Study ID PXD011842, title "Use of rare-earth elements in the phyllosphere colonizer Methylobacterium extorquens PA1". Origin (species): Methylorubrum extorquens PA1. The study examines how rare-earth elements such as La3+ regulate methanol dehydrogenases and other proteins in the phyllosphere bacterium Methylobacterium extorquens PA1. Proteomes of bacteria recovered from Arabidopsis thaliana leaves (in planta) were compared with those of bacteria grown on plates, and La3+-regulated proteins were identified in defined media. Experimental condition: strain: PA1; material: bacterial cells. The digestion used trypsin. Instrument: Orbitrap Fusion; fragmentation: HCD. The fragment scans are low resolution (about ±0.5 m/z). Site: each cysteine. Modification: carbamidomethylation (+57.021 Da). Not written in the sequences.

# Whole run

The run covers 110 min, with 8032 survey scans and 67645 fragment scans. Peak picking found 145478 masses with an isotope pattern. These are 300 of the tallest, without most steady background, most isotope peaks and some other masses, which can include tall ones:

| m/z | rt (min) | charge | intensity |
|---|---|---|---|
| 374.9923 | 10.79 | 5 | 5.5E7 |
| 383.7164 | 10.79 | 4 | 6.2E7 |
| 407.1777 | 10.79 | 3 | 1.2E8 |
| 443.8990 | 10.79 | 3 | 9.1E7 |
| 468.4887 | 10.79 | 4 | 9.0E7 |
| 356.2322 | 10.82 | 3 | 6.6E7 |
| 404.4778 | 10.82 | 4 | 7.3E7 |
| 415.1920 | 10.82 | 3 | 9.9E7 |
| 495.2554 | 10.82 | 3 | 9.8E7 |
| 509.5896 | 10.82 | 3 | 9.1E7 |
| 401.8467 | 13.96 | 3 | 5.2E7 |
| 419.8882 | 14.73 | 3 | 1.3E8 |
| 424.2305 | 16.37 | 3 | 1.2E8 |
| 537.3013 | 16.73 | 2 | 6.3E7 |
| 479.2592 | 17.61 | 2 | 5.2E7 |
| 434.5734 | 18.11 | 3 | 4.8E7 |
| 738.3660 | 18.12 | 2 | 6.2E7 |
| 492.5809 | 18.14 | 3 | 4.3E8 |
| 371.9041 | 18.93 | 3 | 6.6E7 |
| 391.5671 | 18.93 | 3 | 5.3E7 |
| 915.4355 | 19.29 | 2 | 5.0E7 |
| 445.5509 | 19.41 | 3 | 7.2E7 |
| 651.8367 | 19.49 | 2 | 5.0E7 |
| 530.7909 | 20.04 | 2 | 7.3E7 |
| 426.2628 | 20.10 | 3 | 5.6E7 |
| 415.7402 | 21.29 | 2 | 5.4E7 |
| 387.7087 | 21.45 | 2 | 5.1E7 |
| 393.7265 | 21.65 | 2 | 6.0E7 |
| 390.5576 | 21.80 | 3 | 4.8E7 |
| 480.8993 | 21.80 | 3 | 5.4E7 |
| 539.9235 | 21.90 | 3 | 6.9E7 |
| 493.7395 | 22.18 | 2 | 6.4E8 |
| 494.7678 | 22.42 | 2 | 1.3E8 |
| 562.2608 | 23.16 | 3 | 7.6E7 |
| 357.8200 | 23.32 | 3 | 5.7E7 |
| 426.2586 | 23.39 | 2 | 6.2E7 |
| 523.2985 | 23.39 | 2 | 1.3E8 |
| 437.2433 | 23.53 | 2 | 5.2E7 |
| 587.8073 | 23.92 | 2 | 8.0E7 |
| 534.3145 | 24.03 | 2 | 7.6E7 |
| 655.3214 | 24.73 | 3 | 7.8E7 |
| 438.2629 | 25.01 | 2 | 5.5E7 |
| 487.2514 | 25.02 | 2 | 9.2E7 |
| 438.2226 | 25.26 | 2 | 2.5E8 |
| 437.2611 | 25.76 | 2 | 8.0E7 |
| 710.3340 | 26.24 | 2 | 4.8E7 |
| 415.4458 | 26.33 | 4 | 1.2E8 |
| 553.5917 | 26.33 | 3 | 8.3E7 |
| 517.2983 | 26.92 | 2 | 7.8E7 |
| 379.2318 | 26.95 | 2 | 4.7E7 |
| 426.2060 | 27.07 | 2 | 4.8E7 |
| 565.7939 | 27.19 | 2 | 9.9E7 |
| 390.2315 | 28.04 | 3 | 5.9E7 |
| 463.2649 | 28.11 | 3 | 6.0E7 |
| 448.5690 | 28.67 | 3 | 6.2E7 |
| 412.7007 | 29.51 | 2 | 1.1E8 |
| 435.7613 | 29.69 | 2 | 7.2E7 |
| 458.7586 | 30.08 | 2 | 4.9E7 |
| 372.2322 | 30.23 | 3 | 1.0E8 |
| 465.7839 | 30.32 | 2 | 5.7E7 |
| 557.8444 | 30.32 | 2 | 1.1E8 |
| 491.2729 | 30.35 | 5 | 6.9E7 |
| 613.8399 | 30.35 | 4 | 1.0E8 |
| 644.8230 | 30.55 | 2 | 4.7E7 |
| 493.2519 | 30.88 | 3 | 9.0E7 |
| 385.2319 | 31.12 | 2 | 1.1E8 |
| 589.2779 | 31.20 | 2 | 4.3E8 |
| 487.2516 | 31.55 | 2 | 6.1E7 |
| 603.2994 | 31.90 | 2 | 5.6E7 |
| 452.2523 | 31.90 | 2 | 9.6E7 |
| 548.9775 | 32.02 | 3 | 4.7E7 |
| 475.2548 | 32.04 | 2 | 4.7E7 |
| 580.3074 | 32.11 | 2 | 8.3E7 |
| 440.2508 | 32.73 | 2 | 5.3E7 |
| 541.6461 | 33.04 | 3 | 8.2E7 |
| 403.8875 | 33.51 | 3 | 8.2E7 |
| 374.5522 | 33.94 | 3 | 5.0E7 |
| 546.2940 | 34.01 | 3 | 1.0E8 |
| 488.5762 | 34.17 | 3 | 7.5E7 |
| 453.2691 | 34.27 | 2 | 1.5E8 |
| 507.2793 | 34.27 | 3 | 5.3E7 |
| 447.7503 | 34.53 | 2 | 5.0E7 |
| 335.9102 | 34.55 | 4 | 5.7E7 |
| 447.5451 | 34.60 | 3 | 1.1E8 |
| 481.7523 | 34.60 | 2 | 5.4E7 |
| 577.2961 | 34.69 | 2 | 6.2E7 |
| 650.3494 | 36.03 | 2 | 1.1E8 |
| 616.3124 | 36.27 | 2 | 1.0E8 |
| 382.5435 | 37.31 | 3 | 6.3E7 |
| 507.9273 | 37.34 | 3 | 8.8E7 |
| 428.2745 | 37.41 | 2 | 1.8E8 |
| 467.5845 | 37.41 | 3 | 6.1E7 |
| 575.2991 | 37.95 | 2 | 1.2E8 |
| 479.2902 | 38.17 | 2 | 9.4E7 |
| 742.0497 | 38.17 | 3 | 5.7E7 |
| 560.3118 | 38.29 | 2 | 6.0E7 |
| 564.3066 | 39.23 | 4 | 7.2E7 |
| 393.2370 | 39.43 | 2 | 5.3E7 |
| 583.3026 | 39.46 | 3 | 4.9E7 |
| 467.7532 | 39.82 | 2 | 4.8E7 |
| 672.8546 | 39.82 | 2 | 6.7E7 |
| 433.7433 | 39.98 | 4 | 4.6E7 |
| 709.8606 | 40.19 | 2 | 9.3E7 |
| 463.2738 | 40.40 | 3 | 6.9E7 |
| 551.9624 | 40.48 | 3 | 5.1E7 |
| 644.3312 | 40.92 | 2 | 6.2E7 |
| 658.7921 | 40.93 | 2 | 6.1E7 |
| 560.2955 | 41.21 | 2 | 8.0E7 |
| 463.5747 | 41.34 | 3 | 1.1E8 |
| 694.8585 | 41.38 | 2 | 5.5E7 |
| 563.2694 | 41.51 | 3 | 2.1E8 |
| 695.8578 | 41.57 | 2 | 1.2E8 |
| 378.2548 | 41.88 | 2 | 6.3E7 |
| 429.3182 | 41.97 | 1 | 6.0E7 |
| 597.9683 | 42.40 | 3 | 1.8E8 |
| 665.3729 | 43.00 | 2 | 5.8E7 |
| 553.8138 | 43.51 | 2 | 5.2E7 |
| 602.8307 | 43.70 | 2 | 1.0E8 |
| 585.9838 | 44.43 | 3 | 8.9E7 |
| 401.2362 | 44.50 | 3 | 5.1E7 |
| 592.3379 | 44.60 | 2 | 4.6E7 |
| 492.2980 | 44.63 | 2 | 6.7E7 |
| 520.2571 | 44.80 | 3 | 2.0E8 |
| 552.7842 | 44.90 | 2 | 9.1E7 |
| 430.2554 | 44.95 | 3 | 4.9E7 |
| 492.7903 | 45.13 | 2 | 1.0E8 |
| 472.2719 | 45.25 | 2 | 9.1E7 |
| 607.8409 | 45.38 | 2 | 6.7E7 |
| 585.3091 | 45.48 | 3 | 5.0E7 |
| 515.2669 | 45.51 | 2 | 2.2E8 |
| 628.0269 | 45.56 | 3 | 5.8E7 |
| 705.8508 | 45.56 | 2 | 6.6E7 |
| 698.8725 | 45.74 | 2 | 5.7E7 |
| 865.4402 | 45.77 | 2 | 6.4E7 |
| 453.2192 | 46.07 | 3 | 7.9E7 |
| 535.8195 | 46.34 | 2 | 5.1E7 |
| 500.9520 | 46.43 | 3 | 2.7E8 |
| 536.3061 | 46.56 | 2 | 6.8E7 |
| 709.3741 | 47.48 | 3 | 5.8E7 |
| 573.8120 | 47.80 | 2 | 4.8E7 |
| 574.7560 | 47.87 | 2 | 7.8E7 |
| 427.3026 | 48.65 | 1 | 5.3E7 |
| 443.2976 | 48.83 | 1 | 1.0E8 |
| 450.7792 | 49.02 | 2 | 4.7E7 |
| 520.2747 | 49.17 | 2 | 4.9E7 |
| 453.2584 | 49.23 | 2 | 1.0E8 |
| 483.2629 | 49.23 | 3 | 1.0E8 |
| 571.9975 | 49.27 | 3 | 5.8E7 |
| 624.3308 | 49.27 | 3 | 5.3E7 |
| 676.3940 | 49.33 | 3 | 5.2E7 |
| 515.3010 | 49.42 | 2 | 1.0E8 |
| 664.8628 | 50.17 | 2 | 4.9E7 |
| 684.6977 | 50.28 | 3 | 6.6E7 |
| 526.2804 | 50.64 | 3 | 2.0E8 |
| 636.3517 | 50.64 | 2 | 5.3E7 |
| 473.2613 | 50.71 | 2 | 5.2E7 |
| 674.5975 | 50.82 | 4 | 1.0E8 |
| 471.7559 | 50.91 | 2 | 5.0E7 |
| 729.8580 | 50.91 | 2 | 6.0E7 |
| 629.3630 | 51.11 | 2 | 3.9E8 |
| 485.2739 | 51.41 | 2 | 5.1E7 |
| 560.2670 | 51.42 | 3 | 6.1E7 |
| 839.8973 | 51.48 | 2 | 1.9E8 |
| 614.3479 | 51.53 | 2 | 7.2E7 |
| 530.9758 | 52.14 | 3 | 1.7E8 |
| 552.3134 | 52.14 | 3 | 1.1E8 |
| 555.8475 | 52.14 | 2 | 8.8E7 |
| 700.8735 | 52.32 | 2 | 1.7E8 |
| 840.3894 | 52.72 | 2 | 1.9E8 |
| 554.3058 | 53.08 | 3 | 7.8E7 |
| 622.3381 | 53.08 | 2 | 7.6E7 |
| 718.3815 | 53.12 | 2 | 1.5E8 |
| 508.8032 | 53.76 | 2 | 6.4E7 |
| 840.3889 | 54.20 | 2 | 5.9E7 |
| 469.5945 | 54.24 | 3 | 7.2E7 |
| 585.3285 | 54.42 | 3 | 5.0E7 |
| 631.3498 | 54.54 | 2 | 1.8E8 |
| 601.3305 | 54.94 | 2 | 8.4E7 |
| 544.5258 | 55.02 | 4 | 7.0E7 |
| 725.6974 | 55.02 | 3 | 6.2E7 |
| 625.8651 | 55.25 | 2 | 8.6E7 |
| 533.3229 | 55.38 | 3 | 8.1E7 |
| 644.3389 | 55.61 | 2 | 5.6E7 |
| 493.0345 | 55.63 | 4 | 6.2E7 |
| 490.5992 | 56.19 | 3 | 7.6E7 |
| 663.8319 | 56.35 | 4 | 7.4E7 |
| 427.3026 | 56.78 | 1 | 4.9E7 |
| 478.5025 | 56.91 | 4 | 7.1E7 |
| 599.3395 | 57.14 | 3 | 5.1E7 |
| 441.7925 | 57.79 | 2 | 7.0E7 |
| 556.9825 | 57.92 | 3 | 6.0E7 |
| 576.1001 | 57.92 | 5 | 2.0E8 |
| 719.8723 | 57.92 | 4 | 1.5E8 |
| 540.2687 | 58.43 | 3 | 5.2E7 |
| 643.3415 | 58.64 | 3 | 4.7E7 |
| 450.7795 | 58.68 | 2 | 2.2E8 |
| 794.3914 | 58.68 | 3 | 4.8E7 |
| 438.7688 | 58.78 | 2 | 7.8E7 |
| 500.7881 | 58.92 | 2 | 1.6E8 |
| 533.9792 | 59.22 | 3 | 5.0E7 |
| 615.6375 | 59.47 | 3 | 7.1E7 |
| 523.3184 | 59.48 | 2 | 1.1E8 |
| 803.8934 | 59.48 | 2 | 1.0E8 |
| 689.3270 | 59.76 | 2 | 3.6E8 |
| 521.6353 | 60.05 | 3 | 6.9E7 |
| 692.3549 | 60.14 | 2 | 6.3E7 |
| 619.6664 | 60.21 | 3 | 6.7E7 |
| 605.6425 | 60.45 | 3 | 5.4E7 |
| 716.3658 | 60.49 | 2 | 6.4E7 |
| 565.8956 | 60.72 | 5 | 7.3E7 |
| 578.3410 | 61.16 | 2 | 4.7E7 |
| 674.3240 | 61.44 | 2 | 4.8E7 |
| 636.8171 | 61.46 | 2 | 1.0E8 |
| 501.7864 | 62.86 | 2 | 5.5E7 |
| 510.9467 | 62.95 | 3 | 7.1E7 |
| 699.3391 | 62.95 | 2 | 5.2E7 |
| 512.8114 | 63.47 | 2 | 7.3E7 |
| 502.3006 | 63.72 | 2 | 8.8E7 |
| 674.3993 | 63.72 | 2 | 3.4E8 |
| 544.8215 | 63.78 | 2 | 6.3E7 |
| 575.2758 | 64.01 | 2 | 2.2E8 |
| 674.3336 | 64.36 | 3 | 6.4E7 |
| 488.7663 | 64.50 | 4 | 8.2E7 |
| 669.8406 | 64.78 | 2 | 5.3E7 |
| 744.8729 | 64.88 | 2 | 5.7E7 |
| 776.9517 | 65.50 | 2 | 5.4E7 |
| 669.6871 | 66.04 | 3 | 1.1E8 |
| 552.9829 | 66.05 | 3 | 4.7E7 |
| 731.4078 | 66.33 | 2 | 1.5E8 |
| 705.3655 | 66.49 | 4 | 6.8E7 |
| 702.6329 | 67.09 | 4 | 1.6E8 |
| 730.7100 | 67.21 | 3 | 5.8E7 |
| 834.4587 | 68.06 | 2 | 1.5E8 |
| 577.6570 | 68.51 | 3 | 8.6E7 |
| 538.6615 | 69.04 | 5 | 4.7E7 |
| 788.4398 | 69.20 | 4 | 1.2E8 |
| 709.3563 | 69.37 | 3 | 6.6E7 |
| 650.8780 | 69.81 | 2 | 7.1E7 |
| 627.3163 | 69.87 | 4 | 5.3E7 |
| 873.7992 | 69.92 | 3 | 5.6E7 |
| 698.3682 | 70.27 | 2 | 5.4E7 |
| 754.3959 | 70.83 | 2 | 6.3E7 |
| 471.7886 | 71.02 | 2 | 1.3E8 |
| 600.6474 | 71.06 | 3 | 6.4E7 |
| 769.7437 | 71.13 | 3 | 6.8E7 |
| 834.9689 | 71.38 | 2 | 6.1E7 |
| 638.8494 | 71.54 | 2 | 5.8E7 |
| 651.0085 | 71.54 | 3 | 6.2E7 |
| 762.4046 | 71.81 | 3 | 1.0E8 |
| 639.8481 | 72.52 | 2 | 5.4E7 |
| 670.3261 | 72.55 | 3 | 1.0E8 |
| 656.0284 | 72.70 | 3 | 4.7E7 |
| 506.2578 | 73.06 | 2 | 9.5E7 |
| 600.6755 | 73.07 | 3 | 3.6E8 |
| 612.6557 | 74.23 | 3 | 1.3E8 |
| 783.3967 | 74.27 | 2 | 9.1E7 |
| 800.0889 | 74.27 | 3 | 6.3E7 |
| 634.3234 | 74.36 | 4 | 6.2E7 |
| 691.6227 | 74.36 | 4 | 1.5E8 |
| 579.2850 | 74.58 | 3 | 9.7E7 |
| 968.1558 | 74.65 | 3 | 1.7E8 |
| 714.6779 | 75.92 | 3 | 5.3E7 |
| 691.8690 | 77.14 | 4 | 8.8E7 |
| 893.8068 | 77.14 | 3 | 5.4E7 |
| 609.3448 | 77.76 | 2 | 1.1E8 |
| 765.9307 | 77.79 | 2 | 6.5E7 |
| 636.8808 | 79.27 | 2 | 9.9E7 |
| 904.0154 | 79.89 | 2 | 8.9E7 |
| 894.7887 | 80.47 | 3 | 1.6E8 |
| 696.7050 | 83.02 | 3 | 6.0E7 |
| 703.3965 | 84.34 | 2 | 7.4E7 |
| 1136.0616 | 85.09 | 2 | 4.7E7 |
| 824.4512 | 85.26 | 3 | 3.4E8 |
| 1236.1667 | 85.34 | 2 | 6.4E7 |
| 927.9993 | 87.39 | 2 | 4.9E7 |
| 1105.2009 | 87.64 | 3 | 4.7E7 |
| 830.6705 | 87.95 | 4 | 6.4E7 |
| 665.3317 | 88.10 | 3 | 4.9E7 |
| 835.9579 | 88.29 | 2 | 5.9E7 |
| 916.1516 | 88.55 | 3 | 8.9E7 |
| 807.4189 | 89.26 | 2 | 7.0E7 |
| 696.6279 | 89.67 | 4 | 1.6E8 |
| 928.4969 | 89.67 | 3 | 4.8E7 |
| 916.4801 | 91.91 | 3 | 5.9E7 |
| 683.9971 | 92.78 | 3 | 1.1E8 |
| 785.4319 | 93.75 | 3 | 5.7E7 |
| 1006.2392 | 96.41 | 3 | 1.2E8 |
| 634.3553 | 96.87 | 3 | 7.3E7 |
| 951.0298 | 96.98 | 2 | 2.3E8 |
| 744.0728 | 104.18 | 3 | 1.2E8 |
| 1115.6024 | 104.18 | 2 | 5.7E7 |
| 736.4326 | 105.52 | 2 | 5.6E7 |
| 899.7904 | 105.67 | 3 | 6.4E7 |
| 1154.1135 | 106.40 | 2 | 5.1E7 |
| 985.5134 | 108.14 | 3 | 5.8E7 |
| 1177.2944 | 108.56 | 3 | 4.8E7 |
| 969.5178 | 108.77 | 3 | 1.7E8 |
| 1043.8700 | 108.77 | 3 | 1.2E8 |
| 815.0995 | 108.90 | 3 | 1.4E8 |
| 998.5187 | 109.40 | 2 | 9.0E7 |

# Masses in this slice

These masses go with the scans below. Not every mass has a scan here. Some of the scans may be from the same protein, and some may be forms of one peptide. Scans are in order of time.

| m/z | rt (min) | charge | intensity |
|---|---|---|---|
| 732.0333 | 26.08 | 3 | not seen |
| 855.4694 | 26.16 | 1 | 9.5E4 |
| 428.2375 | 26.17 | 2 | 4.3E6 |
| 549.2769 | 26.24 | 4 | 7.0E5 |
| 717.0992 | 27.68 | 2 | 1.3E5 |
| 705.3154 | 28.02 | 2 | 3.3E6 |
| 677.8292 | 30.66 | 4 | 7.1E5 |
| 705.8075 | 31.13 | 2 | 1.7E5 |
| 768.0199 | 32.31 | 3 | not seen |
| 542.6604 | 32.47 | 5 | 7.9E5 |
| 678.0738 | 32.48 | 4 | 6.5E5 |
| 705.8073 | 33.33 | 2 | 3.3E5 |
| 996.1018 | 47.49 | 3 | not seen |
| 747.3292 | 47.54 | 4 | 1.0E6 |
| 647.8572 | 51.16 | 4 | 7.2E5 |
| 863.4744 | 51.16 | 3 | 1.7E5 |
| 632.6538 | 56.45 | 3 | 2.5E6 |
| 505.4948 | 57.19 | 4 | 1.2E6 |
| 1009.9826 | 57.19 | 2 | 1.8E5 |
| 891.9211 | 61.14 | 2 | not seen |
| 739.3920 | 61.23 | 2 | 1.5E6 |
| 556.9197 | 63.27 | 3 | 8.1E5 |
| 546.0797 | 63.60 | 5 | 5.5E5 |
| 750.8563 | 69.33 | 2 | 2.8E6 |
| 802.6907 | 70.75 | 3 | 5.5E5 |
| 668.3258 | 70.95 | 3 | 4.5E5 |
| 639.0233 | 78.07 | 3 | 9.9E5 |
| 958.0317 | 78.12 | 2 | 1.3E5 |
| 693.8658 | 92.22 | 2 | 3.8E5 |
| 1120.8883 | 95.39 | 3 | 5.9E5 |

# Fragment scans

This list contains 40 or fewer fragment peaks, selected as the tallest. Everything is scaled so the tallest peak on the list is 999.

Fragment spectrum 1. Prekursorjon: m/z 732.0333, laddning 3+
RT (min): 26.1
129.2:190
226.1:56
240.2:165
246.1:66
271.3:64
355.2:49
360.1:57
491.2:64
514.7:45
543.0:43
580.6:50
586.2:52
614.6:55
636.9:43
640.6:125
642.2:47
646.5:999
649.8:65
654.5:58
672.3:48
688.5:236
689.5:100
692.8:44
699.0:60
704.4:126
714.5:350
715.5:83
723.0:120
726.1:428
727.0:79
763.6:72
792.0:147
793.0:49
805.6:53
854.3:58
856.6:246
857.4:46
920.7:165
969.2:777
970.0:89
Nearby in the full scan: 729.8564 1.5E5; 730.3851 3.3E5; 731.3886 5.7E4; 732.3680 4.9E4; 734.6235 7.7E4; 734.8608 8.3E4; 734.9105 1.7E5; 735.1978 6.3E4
Explained peaks:
y3	360.1
y10^2	514.7
y14^2	699.0
y15^2	763.6
y16^2	792.0
y17^2	856.6
y18^2	920.7
y19^2	969.2
y19^3	646.5
b3	355.2
y8-NH3	857.4
b2-H2O	240.2
parent-H2O^3	726.1
Match: EKPQEGEVVAVGPGARDDQGR
Chance of being right: 99%
Source protein: Co-chaperonin GroES (groES, B7KWC2, Methylorubrum extorquens)

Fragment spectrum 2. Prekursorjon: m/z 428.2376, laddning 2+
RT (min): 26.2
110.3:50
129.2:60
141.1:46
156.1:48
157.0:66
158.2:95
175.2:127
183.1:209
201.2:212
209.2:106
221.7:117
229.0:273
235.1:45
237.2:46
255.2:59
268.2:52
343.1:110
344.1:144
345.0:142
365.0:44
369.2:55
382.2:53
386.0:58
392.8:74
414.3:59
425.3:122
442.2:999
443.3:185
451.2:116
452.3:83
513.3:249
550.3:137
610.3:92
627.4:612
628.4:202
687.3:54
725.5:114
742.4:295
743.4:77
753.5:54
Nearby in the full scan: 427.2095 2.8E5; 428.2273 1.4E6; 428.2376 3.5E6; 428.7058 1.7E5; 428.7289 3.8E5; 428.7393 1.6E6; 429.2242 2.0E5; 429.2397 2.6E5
Explained peaks:
y1	175.2
y4	442.2
y4^2	221.7
y5	513.3
y6	627.4
y7	742.4
b2	229.0
b3	343.1
b4	414.3
y1-H2O	157.0
y1-NH3	158.2
y4-NH3	425.3
y6-NH3	610.3
b6-H2O	550.3
a2	201.2
y4+i	443.3
y6+i	628.4
y7+i	743.4
Match: LDNAPGLR
Chance of being right: 99%
Source protein: Formate dehydrogenase subunit alpha (BK022_05315, A0A1S1P3A3, Methylorubrum extorquens)

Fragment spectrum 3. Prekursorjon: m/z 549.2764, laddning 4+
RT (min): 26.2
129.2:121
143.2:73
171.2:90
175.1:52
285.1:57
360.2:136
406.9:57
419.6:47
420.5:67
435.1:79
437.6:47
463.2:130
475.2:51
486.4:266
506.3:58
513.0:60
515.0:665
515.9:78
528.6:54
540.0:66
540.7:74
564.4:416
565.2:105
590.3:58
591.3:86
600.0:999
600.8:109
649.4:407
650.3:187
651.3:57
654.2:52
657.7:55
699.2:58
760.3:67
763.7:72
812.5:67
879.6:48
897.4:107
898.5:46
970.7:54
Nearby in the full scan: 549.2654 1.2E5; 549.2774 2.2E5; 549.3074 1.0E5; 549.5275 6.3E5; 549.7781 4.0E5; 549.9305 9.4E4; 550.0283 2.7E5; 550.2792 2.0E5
Same neutral mass as scan 1, at another charge and at about the same time. Recurring here: that scan's y3, y10^2, y14^2 and y15^2.
Explained peaks:
y1	175.1
y3	360.2
y4	475.2
y5	590.3
y9^2	486.4
y10^2	515.0
y11^2	564.4
y12^2	600.0
y13^2	649.4
y14^2	699.2
y15^2	763.7
b8	897.4
y12-NH3^2 or y12-H2O^2	591.3
b8+i	898.5
Match: EKPQEGEVVAVGPGARDDQGR
Chance of being right: 99%
Source protein: Co-chaperonin GroES (groES, B7KWC2, Methylorubrum extorquens)

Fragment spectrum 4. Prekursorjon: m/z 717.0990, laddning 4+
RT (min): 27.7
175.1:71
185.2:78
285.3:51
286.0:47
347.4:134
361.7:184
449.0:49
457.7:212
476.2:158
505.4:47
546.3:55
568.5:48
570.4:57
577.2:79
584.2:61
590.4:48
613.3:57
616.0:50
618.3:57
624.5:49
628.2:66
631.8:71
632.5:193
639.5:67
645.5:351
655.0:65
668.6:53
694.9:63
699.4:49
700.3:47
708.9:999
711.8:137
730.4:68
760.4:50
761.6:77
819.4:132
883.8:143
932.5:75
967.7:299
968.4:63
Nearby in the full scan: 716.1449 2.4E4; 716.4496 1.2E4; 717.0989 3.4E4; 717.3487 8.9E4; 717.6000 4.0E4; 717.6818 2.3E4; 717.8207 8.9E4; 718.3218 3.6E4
Explained peaks:
y1	175.1
y9^2	568.5
y13^2	761.6
y14^2	819.4
y15^2	883.8
y17^2	967.7
y17^3	645.5
b6	570.4
b7	730.4
b9	932.5
b9-H2O^2	457.7
Match: RGTPASCTTPAEN[Deamidated]GMVVHTQTDKLHR
Chance of being right: 80%
Could also be: RGTPASCTTPAENGMVVHTQ[Deamidated]TDKLHR - 15%
Source protein: Formate dehydrogenase subunit alpha (BK022_05315, A0A1S1P3A3, Methylorubrum extorquens)

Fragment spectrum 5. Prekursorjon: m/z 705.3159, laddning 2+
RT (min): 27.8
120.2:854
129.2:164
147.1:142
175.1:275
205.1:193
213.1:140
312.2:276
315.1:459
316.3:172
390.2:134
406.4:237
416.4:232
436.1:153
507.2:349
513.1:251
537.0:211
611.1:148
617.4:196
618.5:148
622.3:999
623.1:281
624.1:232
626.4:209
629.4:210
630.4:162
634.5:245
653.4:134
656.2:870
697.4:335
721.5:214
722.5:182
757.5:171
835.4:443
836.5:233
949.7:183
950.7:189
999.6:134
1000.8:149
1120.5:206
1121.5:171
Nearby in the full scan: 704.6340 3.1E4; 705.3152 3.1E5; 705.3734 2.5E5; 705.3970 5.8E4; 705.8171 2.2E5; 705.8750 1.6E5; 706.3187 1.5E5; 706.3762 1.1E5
Explained peaks:
y1	175.1
y4	507.2
y5	622.3
y6	721.5
y7	835.4
y10	1120.5
y11^2	634.5
imm F	120.2
y7+i	836.5
y10+i	1121.5
Match: AAFGNNNVDTCAR
Chance of being right: 99%
Source protein: Formate dehydrogenase subunit alpha (BK022_05315, A0A1S1P3A3, Methylorubrum extorquens)

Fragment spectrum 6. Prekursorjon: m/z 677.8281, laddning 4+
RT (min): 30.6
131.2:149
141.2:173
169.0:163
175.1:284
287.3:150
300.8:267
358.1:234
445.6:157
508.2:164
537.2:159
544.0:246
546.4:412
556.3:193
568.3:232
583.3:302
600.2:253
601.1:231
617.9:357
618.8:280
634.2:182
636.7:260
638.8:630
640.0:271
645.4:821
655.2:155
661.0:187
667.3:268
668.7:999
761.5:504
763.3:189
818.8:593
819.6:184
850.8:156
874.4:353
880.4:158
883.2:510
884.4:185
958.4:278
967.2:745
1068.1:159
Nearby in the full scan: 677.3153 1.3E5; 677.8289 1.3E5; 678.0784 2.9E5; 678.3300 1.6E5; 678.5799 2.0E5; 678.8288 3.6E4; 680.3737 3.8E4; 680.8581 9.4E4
Explained peaks:
y1	175.1
y5	668.7
y9^2	568.3
y10^2	617.9
y11^2	667.3
y13^2	761.5
y13^3	508.2
y14^3	546.4
y15^2	883.2
y17^2	967.2
y17^3	645.4
y19^2	1068.1
y23^3	850.8
y7-NH3	880.4
b2-H2O	141.2
b6-H2O	556.3
y14^2 or y22^3	818.8
Match: GTPASCTTPAENGMVVHTQTDKLHR
Chance of being right: 99%
Source protein: Formate dehydrogenase subunit alpha (BK022_05315, A0A1S1P3A3, Methylorubrum extorquens)

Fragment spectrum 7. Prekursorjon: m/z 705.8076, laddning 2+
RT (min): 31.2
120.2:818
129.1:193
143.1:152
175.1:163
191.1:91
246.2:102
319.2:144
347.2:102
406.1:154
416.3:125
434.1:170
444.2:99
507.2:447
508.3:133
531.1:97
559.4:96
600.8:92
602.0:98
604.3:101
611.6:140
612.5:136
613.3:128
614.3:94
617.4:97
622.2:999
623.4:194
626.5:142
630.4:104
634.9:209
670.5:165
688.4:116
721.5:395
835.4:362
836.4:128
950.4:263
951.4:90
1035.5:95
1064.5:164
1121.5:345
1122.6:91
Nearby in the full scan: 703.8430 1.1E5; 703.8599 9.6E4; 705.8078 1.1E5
Compared with scan 5, this peptide measures about 0.98 Da heavier. Shared peaks include that scan's y1, y4, y5, y6, y7 and y11^2.
Explained peaks:
y1	175.1
y2	246.2
y3	406.1
y4	507.2
y5	622.2
y6	721.5
y7	835.4
y8	950.4
y9	1064.5
y10	1121.5
y11^2	634.9
y12^2	670.5
b2	143.1
b4	347.2
y5-H2O	604.3
b5-NH3	444.2
a4	319.2
imm F	120.2
y4+i	508.3
y5+i	623.4
y7+i	836.4
y8+i	951.4
y10+i	1122.6
Match: AAFGNN[Deamidated]NVDTCAR
Chance of being right: 55%
Could also be: AAFGNNN[Deamidated]VDTCAR - 40%
Source protein: Formate dehydrogenase subunit alpha (BK022_05315, A0A1S1P3A3, Methylorubrum extorquens)

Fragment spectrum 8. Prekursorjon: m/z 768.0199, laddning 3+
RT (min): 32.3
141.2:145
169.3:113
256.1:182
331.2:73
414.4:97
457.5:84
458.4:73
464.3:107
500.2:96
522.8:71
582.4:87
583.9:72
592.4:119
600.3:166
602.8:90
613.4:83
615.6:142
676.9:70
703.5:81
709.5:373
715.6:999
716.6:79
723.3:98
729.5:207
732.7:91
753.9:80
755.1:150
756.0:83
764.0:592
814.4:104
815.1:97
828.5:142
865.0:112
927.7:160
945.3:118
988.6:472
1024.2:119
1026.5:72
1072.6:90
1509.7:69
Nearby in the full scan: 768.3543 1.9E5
Against scan 6, the neutral mass is about 406.25 Da lighter. Shifted by that mass, divided by the ion's charge: that scan's y11^2 to 464.3 (y8^2 here), y17^2 to 764.0 (y14^2 here), y19^2 to 865.0 (y16^2 here).
Explained peaks:
y5	592.4
y6	729.5
y7	828.5
y8	927.7
y8^2	464.3
y11^2	615.6
y14^2	764.0
y15^2	814.4
y16^2	865.0
y17^2	945.3
y18^2	988.6
y19^2	1024.2
y20^2	1072.6
b3	256.1
b5	414.4
y14-NH3	1509.7
y14-H2O^2	755.1
y20-H2O^3	709.5
b2-H2O	141.2
y13^2 or y20^3	715.6
Match: GTPASCTTPAENGMVVHTQTDK
Chance of being right: 99%
Source protein: Formate dehydrogenase subunit alpha (BK022_05315, A0A1S1P3A3, Methylorubrum extorquens)

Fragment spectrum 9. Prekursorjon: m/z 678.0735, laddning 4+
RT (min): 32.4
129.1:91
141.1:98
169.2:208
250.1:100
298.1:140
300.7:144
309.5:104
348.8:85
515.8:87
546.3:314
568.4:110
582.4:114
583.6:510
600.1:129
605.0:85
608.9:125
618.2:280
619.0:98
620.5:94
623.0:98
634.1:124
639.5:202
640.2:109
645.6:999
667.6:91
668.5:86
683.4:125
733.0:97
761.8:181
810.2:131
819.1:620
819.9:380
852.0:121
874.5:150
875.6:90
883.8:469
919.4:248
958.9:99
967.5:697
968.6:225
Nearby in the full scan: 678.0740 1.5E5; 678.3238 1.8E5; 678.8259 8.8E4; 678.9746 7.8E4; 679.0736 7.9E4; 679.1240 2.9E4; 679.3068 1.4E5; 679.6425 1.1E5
Against scan 6, this peptide measures about 0.98 Da heavier. Shared peaks include scan 6's y9^2, y11^2, y13^2, y17^2 and y17^3.
Explained peaks:
y9^2	568.4
y11^2	667.6
y12^2	733.0
y13^2	761.8
y14^2	819.1
y15^2	883.8
y16^2	919.4
y17^2	967.5
y17^3	645.6
y15-H2O^2	874.5
b2-H2O	141.1
y14^3 or a6	546.3
Match: GTPASCTTPAEN[Deamidated]GMVVHTQTDKLHR
Chance of being right: 70%
Source protein: Formate dehydrogenase subunit alpha (BK022_05315, A0A1S1P3A3, Methylorubrum extorquens), if the peptide is right

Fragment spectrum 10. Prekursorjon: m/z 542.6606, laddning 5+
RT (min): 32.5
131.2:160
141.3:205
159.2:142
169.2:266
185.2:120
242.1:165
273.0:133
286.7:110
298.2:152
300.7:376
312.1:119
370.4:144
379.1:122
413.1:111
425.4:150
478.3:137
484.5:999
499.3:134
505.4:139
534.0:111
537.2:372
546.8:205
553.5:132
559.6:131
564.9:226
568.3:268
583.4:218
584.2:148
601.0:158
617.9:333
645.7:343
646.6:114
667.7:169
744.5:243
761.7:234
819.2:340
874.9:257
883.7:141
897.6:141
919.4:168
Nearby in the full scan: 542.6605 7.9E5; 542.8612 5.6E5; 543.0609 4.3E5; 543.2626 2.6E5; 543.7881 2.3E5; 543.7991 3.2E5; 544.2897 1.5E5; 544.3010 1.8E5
Against scan 6, the neutral mass is about 0.98 Da heavier. Recurring here: scan 6's y9^2, y10^2, y13^2 and y17^3.
Explained peaks:
y2	312.1
y3	425.4
y4	553.5
y7	897.6
y9^2	568.3
y10^2	617.9
y13^2	761.7
y14^2	819.2
y15^2	883.7
y16^2	919.4
y17^3	645.7
b2	159.2
b11^2	537.2
a2	131.2
Match: GTPASCTTPAEN[Deamidated]GMVVHTQTDKLHR
Chance of being right: 90%
Source protein: Formate dehydrogenase subunit alpha (BK022_05315, A0A1S1P3A3, Methylorubrum extorquens)

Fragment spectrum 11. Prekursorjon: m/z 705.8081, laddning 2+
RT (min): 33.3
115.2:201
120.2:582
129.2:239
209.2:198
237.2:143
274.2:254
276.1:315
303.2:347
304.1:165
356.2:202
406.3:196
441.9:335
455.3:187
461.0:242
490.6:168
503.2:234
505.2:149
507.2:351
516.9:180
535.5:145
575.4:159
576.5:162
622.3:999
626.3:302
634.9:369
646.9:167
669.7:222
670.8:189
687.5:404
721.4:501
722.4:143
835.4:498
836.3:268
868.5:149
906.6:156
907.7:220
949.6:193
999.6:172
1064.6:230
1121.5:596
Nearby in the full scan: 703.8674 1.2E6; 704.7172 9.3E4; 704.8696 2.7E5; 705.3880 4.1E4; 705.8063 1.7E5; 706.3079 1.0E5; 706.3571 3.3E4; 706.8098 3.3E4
Against scan 5, the neutral mass is about 0.98 Da heavier. Shared peaks include scan 5's y4, y5, y6, y7 and y11^2.
Explained peaks:
y3	406.3
y4	507.2
y5	622.3
y6	721.4
y7	835.4
y8	949.6
y9	1064.6
y10	1121.5
y11^2	634.9
a2	115.2
imm F	120.2
y6+i	722.4
y7+i	836.3
Match: AAFGN[Deamidated]NNVDTCAR
Chance of being right: 60%
Could also be: AAFGNN[Deamidated]NVDTCAR - 20%; AAFGNNN[Deamidated]VDTCAR - 15%
Source protein: Formate dehydrogenase subunit alpha (BK022_05315, A0A1S1P3A3, Methylorubrum extorquens)

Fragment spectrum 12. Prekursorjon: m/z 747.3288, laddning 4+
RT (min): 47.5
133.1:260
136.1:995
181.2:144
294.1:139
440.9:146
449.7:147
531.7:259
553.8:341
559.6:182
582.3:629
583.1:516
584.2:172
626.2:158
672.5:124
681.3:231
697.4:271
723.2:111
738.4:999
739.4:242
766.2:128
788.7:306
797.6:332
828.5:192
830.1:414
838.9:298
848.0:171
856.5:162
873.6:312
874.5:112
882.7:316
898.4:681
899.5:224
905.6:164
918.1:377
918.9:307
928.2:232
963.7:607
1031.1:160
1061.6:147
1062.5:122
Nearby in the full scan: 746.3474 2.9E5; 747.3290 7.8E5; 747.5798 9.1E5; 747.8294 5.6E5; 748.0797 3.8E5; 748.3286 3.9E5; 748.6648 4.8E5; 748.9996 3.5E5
Explained peaks:
y2	294.1
y5	582.3
y6	681.3
y7	738.4
y8	898.4
y8^2	449.7
y9	1061.6
y16^2	905.6
b7	828.5
b15^2	848.0
b16^2	928.2
b17^2	963.7
b15-H2O^2	838.9
y14^2 or b14^2	797.6
imm Y	136.1
y7+i	739.4
y8+i	899.5
y9+i	1062.5
Match: TIHQYGQPDHSEVTTCAYCGVGCAFK
Chance of being right: 99%
Source protein: Formate dehydrogenase subunit alpha (BK022_05315, A0A1S1P3A3, Methylorubrum extorquens)

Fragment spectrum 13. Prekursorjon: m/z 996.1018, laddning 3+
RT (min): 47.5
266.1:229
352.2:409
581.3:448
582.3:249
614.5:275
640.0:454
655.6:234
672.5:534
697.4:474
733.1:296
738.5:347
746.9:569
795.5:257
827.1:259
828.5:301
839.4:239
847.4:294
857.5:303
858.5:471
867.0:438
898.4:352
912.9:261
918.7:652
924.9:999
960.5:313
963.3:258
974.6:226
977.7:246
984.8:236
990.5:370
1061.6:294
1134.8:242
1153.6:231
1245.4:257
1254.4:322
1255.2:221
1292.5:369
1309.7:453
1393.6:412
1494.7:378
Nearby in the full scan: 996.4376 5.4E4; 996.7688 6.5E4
Same neutral mass as scan 12, at another charge and at about the same time. Recurring here: that scan's b7, b17^2, y7, y8 and y9.
Explained peaks:
y7	738.5
y8	898.4
y9	1061.6
y11	1292.5
y13	1494.7
y22^2	1254.4
y24^3	924.9
b3	352.2
b7	828.5
b13^2	746.9
b17^2	963.3
b20^2	1153.6
b15-NH3^2 or b15-H2O^2	839.4
y22-H2O^2 or y22-NH3^2	1245.4
y12 or b12	1393.6
parent-H2O^3	990.5
Match: TIHQYGQPDHSEVTTCAYCGVGCAFK
Chance of being right: 90%
Source protein: Formate dehydrogenase subunit alpha (BK022_05315, A0A1S1P3A3, Methylorubrum extorquens)

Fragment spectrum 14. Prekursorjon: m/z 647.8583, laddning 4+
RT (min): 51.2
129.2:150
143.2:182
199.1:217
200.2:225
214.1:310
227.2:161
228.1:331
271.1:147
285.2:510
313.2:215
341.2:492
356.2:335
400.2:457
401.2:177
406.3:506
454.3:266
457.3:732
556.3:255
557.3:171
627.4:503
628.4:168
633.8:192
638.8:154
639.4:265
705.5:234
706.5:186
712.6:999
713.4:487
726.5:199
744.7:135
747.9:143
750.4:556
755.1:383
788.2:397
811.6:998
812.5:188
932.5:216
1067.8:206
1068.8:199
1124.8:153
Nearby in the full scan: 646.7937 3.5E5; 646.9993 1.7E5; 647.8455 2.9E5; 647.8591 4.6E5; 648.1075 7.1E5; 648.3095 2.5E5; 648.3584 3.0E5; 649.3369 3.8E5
Explained peaks:
y4	400.2
y5	457.3
y6	556.3
y7	627.4
y8	726.5
y21^3	712.6
y22^2	1124.8
y22^3	750.4
y23^3	788.2
b4	341.2
b5	454.3
b18^2	932.5
y3-H2O	285.2
a3	200.2
a4	313.2
b3 or y2-H2O	228.1
y7+i	628.4
Match: GGIIIPDTAKEKPQEGEVVAVGPGAR
Chance of being right: 90%
Source protein: Co-chaperonin GroES (groES, B7KWC2, Methylorubrum extorquens)

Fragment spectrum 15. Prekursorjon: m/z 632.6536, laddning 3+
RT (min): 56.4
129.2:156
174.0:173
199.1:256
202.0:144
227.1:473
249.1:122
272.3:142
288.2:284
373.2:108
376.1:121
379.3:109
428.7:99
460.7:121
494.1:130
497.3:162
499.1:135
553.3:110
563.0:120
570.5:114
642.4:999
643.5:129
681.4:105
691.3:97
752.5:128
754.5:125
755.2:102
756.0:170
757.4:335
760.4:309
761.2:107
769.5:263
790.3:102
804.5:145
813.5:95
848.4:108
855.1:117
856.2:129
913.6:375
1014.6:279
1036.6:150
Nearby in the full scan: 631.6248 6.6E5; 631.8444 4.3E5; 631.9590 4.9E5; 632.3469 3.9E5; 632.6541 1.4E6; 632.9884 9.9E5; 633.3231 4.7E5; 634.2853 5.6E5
Explained peaks:
y2	288.2
y5	642.4
y6	757.4
y6^2	379.3
y8	913.6
y9	1014.6
y16^2	848.4
b2	202.0
b5	499.1
b8	769.5
b6-NH3	553.3
b7-NH3	681.4
a2	174.0
b12^2 or b6	570.5
y5+i	643.5
Match: NSPEAAQAITGVDPQEIR
Chance of being right: 99%
Source protein: Formate dehydrogenase subunit alpha (BK022_05315, A0A1S1P3A3, Methylorubrum extorquens)

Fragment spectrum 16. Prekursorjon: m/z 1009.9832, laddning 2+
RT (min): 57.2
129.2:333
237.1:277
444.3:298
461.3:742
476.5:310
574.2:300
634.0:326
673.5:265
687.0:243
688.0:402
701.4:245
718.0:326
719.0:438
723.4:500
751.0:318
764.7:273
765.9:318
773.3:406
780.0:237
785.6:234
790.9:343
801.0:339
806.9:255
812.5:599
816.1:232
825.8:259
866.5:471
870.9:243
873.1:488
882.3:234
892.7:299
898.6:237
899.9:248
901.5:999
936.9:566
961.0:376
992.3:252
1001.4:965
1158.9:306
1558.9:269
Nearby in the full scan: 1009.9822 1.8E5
Explained peaks:
y4	461.3
y5	574.2
y14^2	790.9
b2	237.1
b8	882.3
b12^2	688.0
b13^2	723.4
b14	1558.9
b14^2	780.0
b15^2	873.1
b16^2	901.5
b17^2	936.9
y1-H2O	129.2
y4-NH3	444.3
parent-H2O^2	1001.4
Match: HVSDDATRESFEAIWGAK
Chance of being right: 99%
Source protein: Formate dehydrogenase subunit alpha (BK022_05315, A0A1S1P3A3, Methylorubrum extorquens)

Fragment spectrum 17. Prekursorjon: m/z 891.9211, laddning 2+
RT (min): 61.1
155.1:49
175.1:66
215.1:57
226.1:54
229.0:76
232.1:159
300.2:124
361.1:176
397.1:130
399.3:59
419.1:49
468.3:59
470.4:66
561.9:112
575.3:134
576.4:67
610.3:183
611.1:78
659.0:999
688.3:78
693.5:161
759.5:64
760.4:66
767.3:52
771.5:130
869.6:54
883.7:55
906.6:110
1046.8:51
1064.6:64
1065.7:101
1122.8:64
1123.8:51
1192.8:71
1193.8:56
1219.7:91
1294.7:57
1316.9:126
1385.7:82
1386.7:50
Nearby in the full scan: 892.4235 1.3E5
Explained peaks:
y1	175.1
y5	575.3
y6	688.3
y7	759.5
y8	906.6
y10	1064.6
y11	1192.8
y2 or b2	232.1
b3 or y3	361.1
y5+i	576.4
y11+i	1193.8
Match: ACEETQGTFALTIEGR
Chance of being right: 99%
Source protein: Formate dehydrogenase subunit alpha (BK022_05315, A0A1S1P3A3, Methylorubrum extorquens)

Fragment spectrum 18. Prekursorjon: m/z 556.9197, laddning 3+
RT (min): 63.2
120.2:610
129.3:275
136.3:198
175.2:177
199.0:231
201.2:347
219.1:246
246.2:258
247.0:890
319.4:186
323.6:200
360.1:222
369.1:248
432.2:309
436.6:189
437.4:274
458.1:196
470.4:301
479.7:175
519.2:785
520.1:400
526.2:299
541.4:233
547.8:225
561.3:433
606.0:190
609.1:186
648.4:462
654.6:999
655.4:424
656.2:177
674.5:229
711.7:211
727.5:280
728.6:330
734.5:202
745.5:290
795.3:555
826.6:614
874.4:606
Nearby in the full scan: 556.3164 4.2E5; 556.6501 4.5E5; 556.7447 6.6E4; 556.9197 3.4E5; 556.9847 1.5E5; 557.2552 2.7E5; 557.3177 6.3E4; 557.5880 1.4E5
Explained peaks:
y1	175.2
y2	246.2
y3	432.2
y4	519.2
y5	648.4
y6	795.3
b4	561.3
b5	674.5
b6	745.5
b7	874.4
imm F	120.2
Match: ERCDLAEFESWAR
Chance of being right: 99%
Source protein: Formate dehydrogenase subunit alpha (BK022_05315, A0A1S1P3A3, Methylorubrum extorquens)

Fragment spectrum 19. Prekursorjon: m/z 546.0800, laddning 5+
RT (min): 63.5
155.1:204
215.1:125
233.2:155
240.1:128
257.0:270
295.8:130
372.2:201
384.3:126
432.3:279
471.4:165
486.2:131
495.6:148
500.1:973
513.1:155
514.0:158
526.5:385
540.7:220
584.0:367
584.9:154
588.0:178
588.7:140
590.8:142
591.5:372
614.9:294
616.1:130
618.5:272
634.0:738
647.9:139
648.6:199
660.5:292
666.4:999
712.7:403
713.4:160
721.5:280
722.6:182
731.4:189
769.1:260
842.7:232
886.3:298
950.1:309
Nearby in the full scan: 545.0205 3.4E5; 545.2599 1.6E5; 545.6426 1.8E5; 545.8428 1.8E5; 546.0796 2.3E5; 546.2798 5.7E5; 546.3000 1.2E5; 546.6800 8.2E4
Explained peaks:
y9^2	526.5
y10^2	584.0
y11^2	647.9
y12^2	712.7
y13^2	769.1
y14^2	842.7
y15^2	886.3
y16^3	614.9
y17^2	950.1
y17^3	634.0
y18^3	666.4
b3	372.2
b4	471.4
b5	618.5
b6	731.4
b6-H2O	713.4
Match: YAHVFLPGASFLEKDGTFTNAERR
Chance of being right: 99%
Source protein: Formate dehydrogenase subunit alpha (BK022_05315, A0A1S1P3A3, Methylorubrum extorquens)

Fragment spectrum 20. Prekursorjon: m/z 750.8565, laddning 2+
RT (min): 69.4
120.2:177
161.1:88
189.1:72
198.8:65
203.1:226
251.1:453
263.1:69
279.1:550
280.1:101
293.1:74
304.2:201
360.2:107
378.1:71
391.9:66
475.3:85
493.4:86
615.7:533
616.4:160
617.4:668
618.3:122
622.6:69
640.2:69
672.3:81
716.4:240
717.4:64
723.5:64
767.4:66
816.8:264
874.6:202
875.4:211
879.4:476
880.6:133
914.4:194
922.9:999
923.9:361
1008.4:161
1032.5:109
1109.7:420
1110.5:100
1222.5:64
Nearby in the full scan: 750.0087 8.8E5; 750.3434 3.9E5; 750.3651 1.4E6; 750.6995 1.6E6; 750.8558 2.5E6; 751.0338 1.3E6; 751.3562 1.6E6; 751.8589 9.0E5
Explained peaks:
y2	304.2
y5	617.4
y6	716.4
y7	879.4
y8	1008.4
y9	1109.7
y10	1222.5
b2	279.1
b4	493.4
b4-H2O	475.3
b6-H2O	767.4
a2	251.1
y5+i	618.3
y6+i	717.4
y7+i	880.6
y9+i	1110.5
Match: FMITEYVPTDER
Chance of being right: 99%
Source protein: Formate dehydrogenase subunit alpha (BK022_05315, A0A1S1P3A3, Methylorubrum extorquens)

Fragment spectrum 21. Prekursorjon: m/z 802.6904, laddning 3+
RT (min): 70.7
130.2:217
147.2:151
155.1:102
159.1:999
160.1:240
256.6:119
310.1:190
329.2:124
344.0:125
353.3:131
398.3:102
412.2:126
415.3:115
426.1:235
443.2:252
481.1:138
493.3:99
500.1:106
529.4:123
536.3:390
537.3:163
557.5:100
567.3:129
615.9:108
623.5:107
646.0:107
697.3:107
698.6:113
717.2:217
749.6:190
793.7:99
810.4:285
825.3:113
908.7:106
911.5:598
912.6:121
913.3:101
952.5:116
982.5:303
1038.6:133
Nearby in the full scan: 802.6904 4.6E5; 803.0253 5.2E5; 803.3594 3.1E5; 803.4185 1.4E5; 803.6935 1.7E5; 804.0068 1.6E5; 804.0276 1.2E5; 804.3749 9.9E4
Explained peaks:
y1	147.2
y2	310.1
y4	536.3
y6	810.4
y7	911.5
y8	982.5
y13^2	825.3
b4	344.0
b5	443.2
y1-NH3	130.2
a5	415.3
y4+i	537.3
y7+i	912.6
Match: TGANVITTDYSDWATNCPEYK
Chance of being right: 99%
Source protein: Formate dehydrogenase subunit alpha (BK022_05315, A0A1S1P3A3, Methylorubrum extorquens)

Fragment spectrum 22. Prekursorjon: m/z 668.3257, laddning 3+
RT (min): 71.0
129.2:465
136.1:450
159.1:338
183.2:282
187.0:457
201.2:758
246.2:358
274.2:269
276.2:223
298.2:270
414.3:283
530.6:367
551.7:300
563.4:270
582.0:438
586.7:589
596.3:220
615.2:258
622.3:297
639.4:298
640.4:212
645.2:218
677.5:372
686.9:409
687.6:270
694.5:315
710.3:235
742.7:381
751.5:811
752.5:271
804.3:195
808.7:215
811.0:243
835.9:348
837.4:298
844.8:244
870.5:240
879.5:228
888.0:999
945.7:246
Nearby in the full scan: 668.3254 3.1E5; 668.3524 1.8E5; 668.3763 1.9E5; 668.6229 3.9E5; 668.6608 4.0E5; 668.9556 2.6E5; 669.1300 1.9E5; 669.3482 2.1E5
Explained peaks:
y9^2	530.6
y10^2	586.7
y11^2	622.3
y12^2	686.9
y13^2	751.5
y14^2	844.8
y14^3	563.4
y15^2	888.0
b3-H2O	298.2
a2	201.2
imm W	159.1
Match: EVSWEEAINHAASEFKR
Chance of being right: 99%
Source protein: Formate dehydrogenase subunit alpha (BK022_05315, A0A1S1P3A3, Methylorubrum extorquens)

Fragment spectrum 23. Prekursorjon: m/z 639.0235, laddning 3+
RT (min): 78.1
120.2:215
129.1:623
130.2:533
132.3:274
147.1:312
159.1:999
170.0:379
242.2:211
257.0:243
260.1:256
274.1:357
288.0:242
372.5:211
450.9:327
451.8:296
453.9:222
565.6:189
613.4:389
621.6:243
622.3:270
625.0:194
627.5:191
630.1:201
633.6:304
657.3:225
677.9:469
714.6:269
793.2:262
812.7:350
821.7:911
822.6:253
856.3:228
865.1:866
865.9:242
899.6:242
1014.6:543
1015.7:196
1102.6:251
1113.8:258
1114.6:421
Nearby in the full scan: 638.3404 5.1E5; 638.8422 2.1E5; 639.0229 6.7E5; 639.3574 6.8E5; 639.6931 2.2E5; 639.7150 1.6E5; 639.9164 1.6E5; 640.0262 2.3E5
Explained peaks:
y1	147.1
y2	260.1
y6	714.6
y8	899.6
y9	1014.6
y11^2	621.6
y12^2	677.9
y14^2	793.2
y15^2	821.7
y16^2	865.1
b2	274.1
y1-H2O	129.1
y2-H2O	242.2
imm W	159.1
y9+i	1015.7
Match: WSGTEIKVDGQDLLILK
Chance of being right: 99%
Source protein: Co-chaperonin GroES (groES, B7KWC2, Methylorubrum extorquens)

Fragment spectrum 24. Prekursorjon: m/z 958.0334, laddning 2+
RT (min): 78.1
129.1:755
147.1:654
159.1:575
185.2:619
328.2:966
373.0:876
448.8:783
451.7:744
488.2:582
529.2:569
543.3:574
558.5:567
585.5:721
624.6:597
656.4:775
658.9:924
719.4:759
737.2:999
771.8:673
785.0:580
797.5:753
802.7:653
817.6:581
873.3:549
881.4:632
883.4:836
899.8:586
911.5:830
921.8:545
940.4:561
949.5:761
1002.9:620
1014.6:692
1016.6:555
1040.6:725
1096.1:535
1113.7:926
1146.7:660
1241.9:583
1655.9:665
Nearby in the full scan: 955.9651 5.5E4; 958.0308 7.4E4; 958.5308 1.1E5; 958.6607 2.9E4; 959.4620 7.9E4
Explained peaks:
y1	147.1
y9	1014.6
y10	1113.7
y11	1241.9
b9	1016.6
b12^2	658.9
b15	1655.9
y1-H2O	129.1
b5-H2O	543.3
b8-H2O	883.4
Match: WSGTEIKVDGQDLLILK
Chance of being right: 99%
Source protein: Co-chaperonin GroES (groES, B7KWC2, Methylorubrum extorquens)

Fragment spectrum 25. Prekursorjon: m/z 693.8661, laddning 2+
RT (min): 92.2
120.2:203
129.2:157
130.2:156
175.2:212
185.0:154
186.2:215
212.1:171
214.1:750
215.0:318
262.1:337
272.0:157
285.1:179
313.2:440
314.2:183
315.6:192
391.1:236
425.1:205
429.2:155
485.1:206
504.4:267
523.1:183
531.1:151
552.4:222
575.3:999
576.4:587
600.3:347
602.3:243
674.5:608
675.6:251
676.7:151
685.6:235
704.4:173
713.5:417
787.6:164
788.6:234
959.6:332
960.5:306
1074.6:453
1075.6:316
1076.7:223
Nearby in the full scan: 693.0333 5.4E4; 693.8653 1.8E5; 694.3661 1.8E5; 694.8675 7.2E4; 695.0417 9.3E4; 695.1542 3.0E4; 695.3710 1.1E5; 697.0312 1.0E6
Explained peaks:
y1	175.2
y2	262.1
y3	391.1
y4	504.4
y5	575.3
y6	674.5
y7	787.6
y9	959.6
y10	1074.6
b2	214.1
b3	313.2
b5	485.1
b6	600.3
b7	713.5
a2	186.2
a3	285.1
y6+i	675.6
y10+i	1075.6
Match: [Carbamyl]-GIVDGDLVALESR
Chance of being right: 90%
Source protein: Formate dehydrogenase subunit alpha (BK022_05315, A0A1S1P3A3, Methylorubrum extorquens)

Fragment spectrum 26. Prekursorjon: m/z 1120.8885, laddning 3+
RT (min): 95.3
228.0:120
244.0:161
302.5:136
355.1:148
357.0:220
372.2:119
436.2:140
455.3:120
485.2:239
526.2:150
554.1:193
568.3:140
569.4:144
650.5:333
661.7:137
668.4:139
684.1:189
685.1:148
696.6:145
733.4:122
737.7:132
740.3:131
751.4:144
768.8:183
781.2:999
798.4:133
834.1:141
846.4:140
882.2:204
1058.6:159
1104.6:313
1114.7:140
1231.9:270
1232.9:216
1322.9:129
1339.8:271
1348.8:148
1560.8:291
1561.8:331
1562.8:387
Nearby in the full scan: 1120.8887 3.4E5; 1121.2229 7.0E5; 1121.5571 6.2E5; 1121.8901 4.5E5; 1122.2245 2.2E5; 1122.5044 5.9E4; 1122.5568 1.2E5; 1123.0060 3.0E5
Explained peaks:
y4	436.2
y8	846.4
y16	1560.8
y16^2	781.2
y17^3	554.1
y25^2	1231.9
b2	228.0
b3	357.0
b4	485.2
b14^2	751.4
b5-H2O	568.3
y13^2 or b6-NH3	668.4
y16+i	1561.8
Match: LNEQTVTLTIDGESVTVPAGTSVMAAAMHMGTK
Chance of being right: 90%
Source protein: Formate dehydrogenase subunit alpha (BK022_05315, A0A1S1P3A3, Methylorubrum extorquens)

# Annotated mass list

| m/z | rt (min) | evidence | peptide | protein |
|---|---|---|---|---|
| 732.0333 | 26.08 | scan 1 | EKPQEGEVVAVGPGARDDQGR | groES |
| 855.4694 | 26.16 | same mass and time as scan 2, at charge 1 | LDNAPGLR | Formate dehydrogenase subunit alpha (A0A1S1P3A3) |
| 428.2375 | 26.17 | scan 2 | LDNAPGLR | Formate dehydrogenase subunit alpha (A0A1S1P3A3) |
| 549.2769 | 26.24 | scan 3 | EKPQEGEVVAVGPGARDDQGR | groES |
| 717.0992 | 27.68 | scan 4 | RGTPASCTTPAEN[Deamidated]GMVVHTQTDKLHR (site uncertain) | Formate dehydrogenase subunit alpha (A0A1S1P3A3) |
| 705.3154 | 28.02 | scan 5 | AAFGNNNVDTCAR | Formate dehydrogenase subunit alpha (A0A1S1P3A3) |
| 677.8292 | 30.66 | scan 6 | GTPASCTTPAENGMVVHTQTDKLHR | Formate dehydrogenase subunit alpha (A0A1S1P3A3) |
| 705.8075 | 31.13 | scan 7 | AAFGNN[Deamidated]NVDTCAR (site uncertain) | Formate dehydrogenase subunit alpha (A0A1S1P3A3) |
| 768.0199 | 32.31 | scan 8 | GTPASCTTPAENGMVVHTQTDK | Formate dehydrogenase subunit alpha (A0A1S1P3A3) |
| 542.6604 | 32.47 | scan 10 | GTPASCTTPAEN[Deamidated]GMVVHTQTDKLHR | Formate dehydrogenase subunit alpha (A0A1S1P3A3) |
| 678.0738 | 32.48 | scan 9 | GTPASCTTPAEN[Deamidated]GMVVHTQTDKLHR (uncertain) | Formate dehydrogenase subunit alpha (A0A1S1P3A3), if the peptide is right |
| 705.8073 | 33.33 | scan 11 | AAFGN[Deamidated]NNVDTCAR (site uncertain) | Formate dehydrogenase subunit alpha (A0A1S1P3A3) |
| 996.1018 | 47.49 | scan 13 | TIHQYGQPDHSEVTTCAYCGVGCAFK | Formate dehydrogenase subunit alpha (A0A1S1P3A3) |
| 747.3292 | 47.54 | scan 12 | TIHQYGQPDHSEVTTCAYCGVGCAFK | Formate dehydrogenase subunit alpha (A0A1S1P3A3) |
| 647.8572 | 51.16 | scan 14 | GGIIIPDTAKEKPQEGEVVAVGPGAR | groES |
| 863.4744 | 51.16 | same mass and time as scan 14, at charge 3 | GGIIIPDTAKEKPQEGEVVAVGPGAR | groES |
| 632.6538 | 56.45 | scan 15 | NSPEAAQAITGVDPQEIR | Formate dehydrogenase subunit alpha (A0A1S1P3A3) |
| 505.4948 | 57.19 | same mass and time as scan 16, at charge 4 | HVSDDATRESFEAIWGAK | Formate dehydrogenase subunit alpha (A0A1S1P3A3) |
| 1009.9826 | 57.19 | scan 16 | HVSDDATRESFEAIWGAK | Formate dehydrogenase subunit alpha (A0A1S1P3A3) |
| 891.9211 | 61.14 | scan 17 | ACEETQGTFALTIEGR | Formate dehydrogenase subunit alpha (A0A1S1P3A3) |
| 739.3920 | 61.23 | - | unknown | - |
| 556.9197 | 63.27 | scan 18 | ERCDLAEFESWAR | Formate dehydrogenase subunit alpha (A0A1S1P3A3) |
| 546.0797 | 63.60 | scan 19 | YAHVFLPGASFLEKDGTFTNAERR | Formate dehydrogenase subunit alpha (A0A1S1P3A3) |
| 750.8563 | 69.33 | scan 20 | FMITEYVPTDER | Formate dehydrogenase subunit alpha (A0A1S1P3A3) |
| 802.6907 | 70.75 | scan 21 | TGANVITTDYSDWATNCPEYK | Formate dehydrogenase subunit alpha (A0A1S1P3A3) |
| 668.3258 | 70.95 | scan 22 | EVSWEEAINHAASEFKR | Formate dehydrogenase subunit alpha (A0A1S1P3A3) |
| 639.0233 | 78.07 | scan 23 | WSGTEIKVDGQDLLILK | groES |
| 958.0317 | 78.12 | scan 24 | WSGTEIKVDGQDLLILK | groES |
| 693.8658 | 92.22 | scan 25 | [Carbamyl]-GIVDGDLVALESR | Formate dehydrogenase subunit alpha (A0A1S1P3A3) |
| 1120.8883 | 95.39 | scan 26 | LNEQTVTLTIDGESVTVPAGTSVMAAAMHMGTK | Formate dehydrogenase subunit alpha (A0A1S1P3A3) |

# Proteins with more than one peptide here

- Scans 1, 3, 14, 23 and 24: 3 peptides of Co-chaperonin GroES (groES, B7KWC2, Methylorubrum extorquens). These scans cover residues 23-53 and 70-86 of its 96 residues.
- Scans 2, 4, 5, 6, 7, 8, 10, 11, 12, 13, 15, 16, 17, 18, 19, 20, 21, 22, 25 and 26: 16 peptides of Formate dehydrogenase subunit alpha (BK022_05315, A0A1S1P3A3, Methylorubrum extorquens). These scans cover residues 15-47, 74-99, 182-197, 234-259, 315-331, 363-375, 488-500, 507-524, 601-626, 682-705, 796-807, 856-868 and 896-916 of its 950 residues. Scan 9 may belong here too.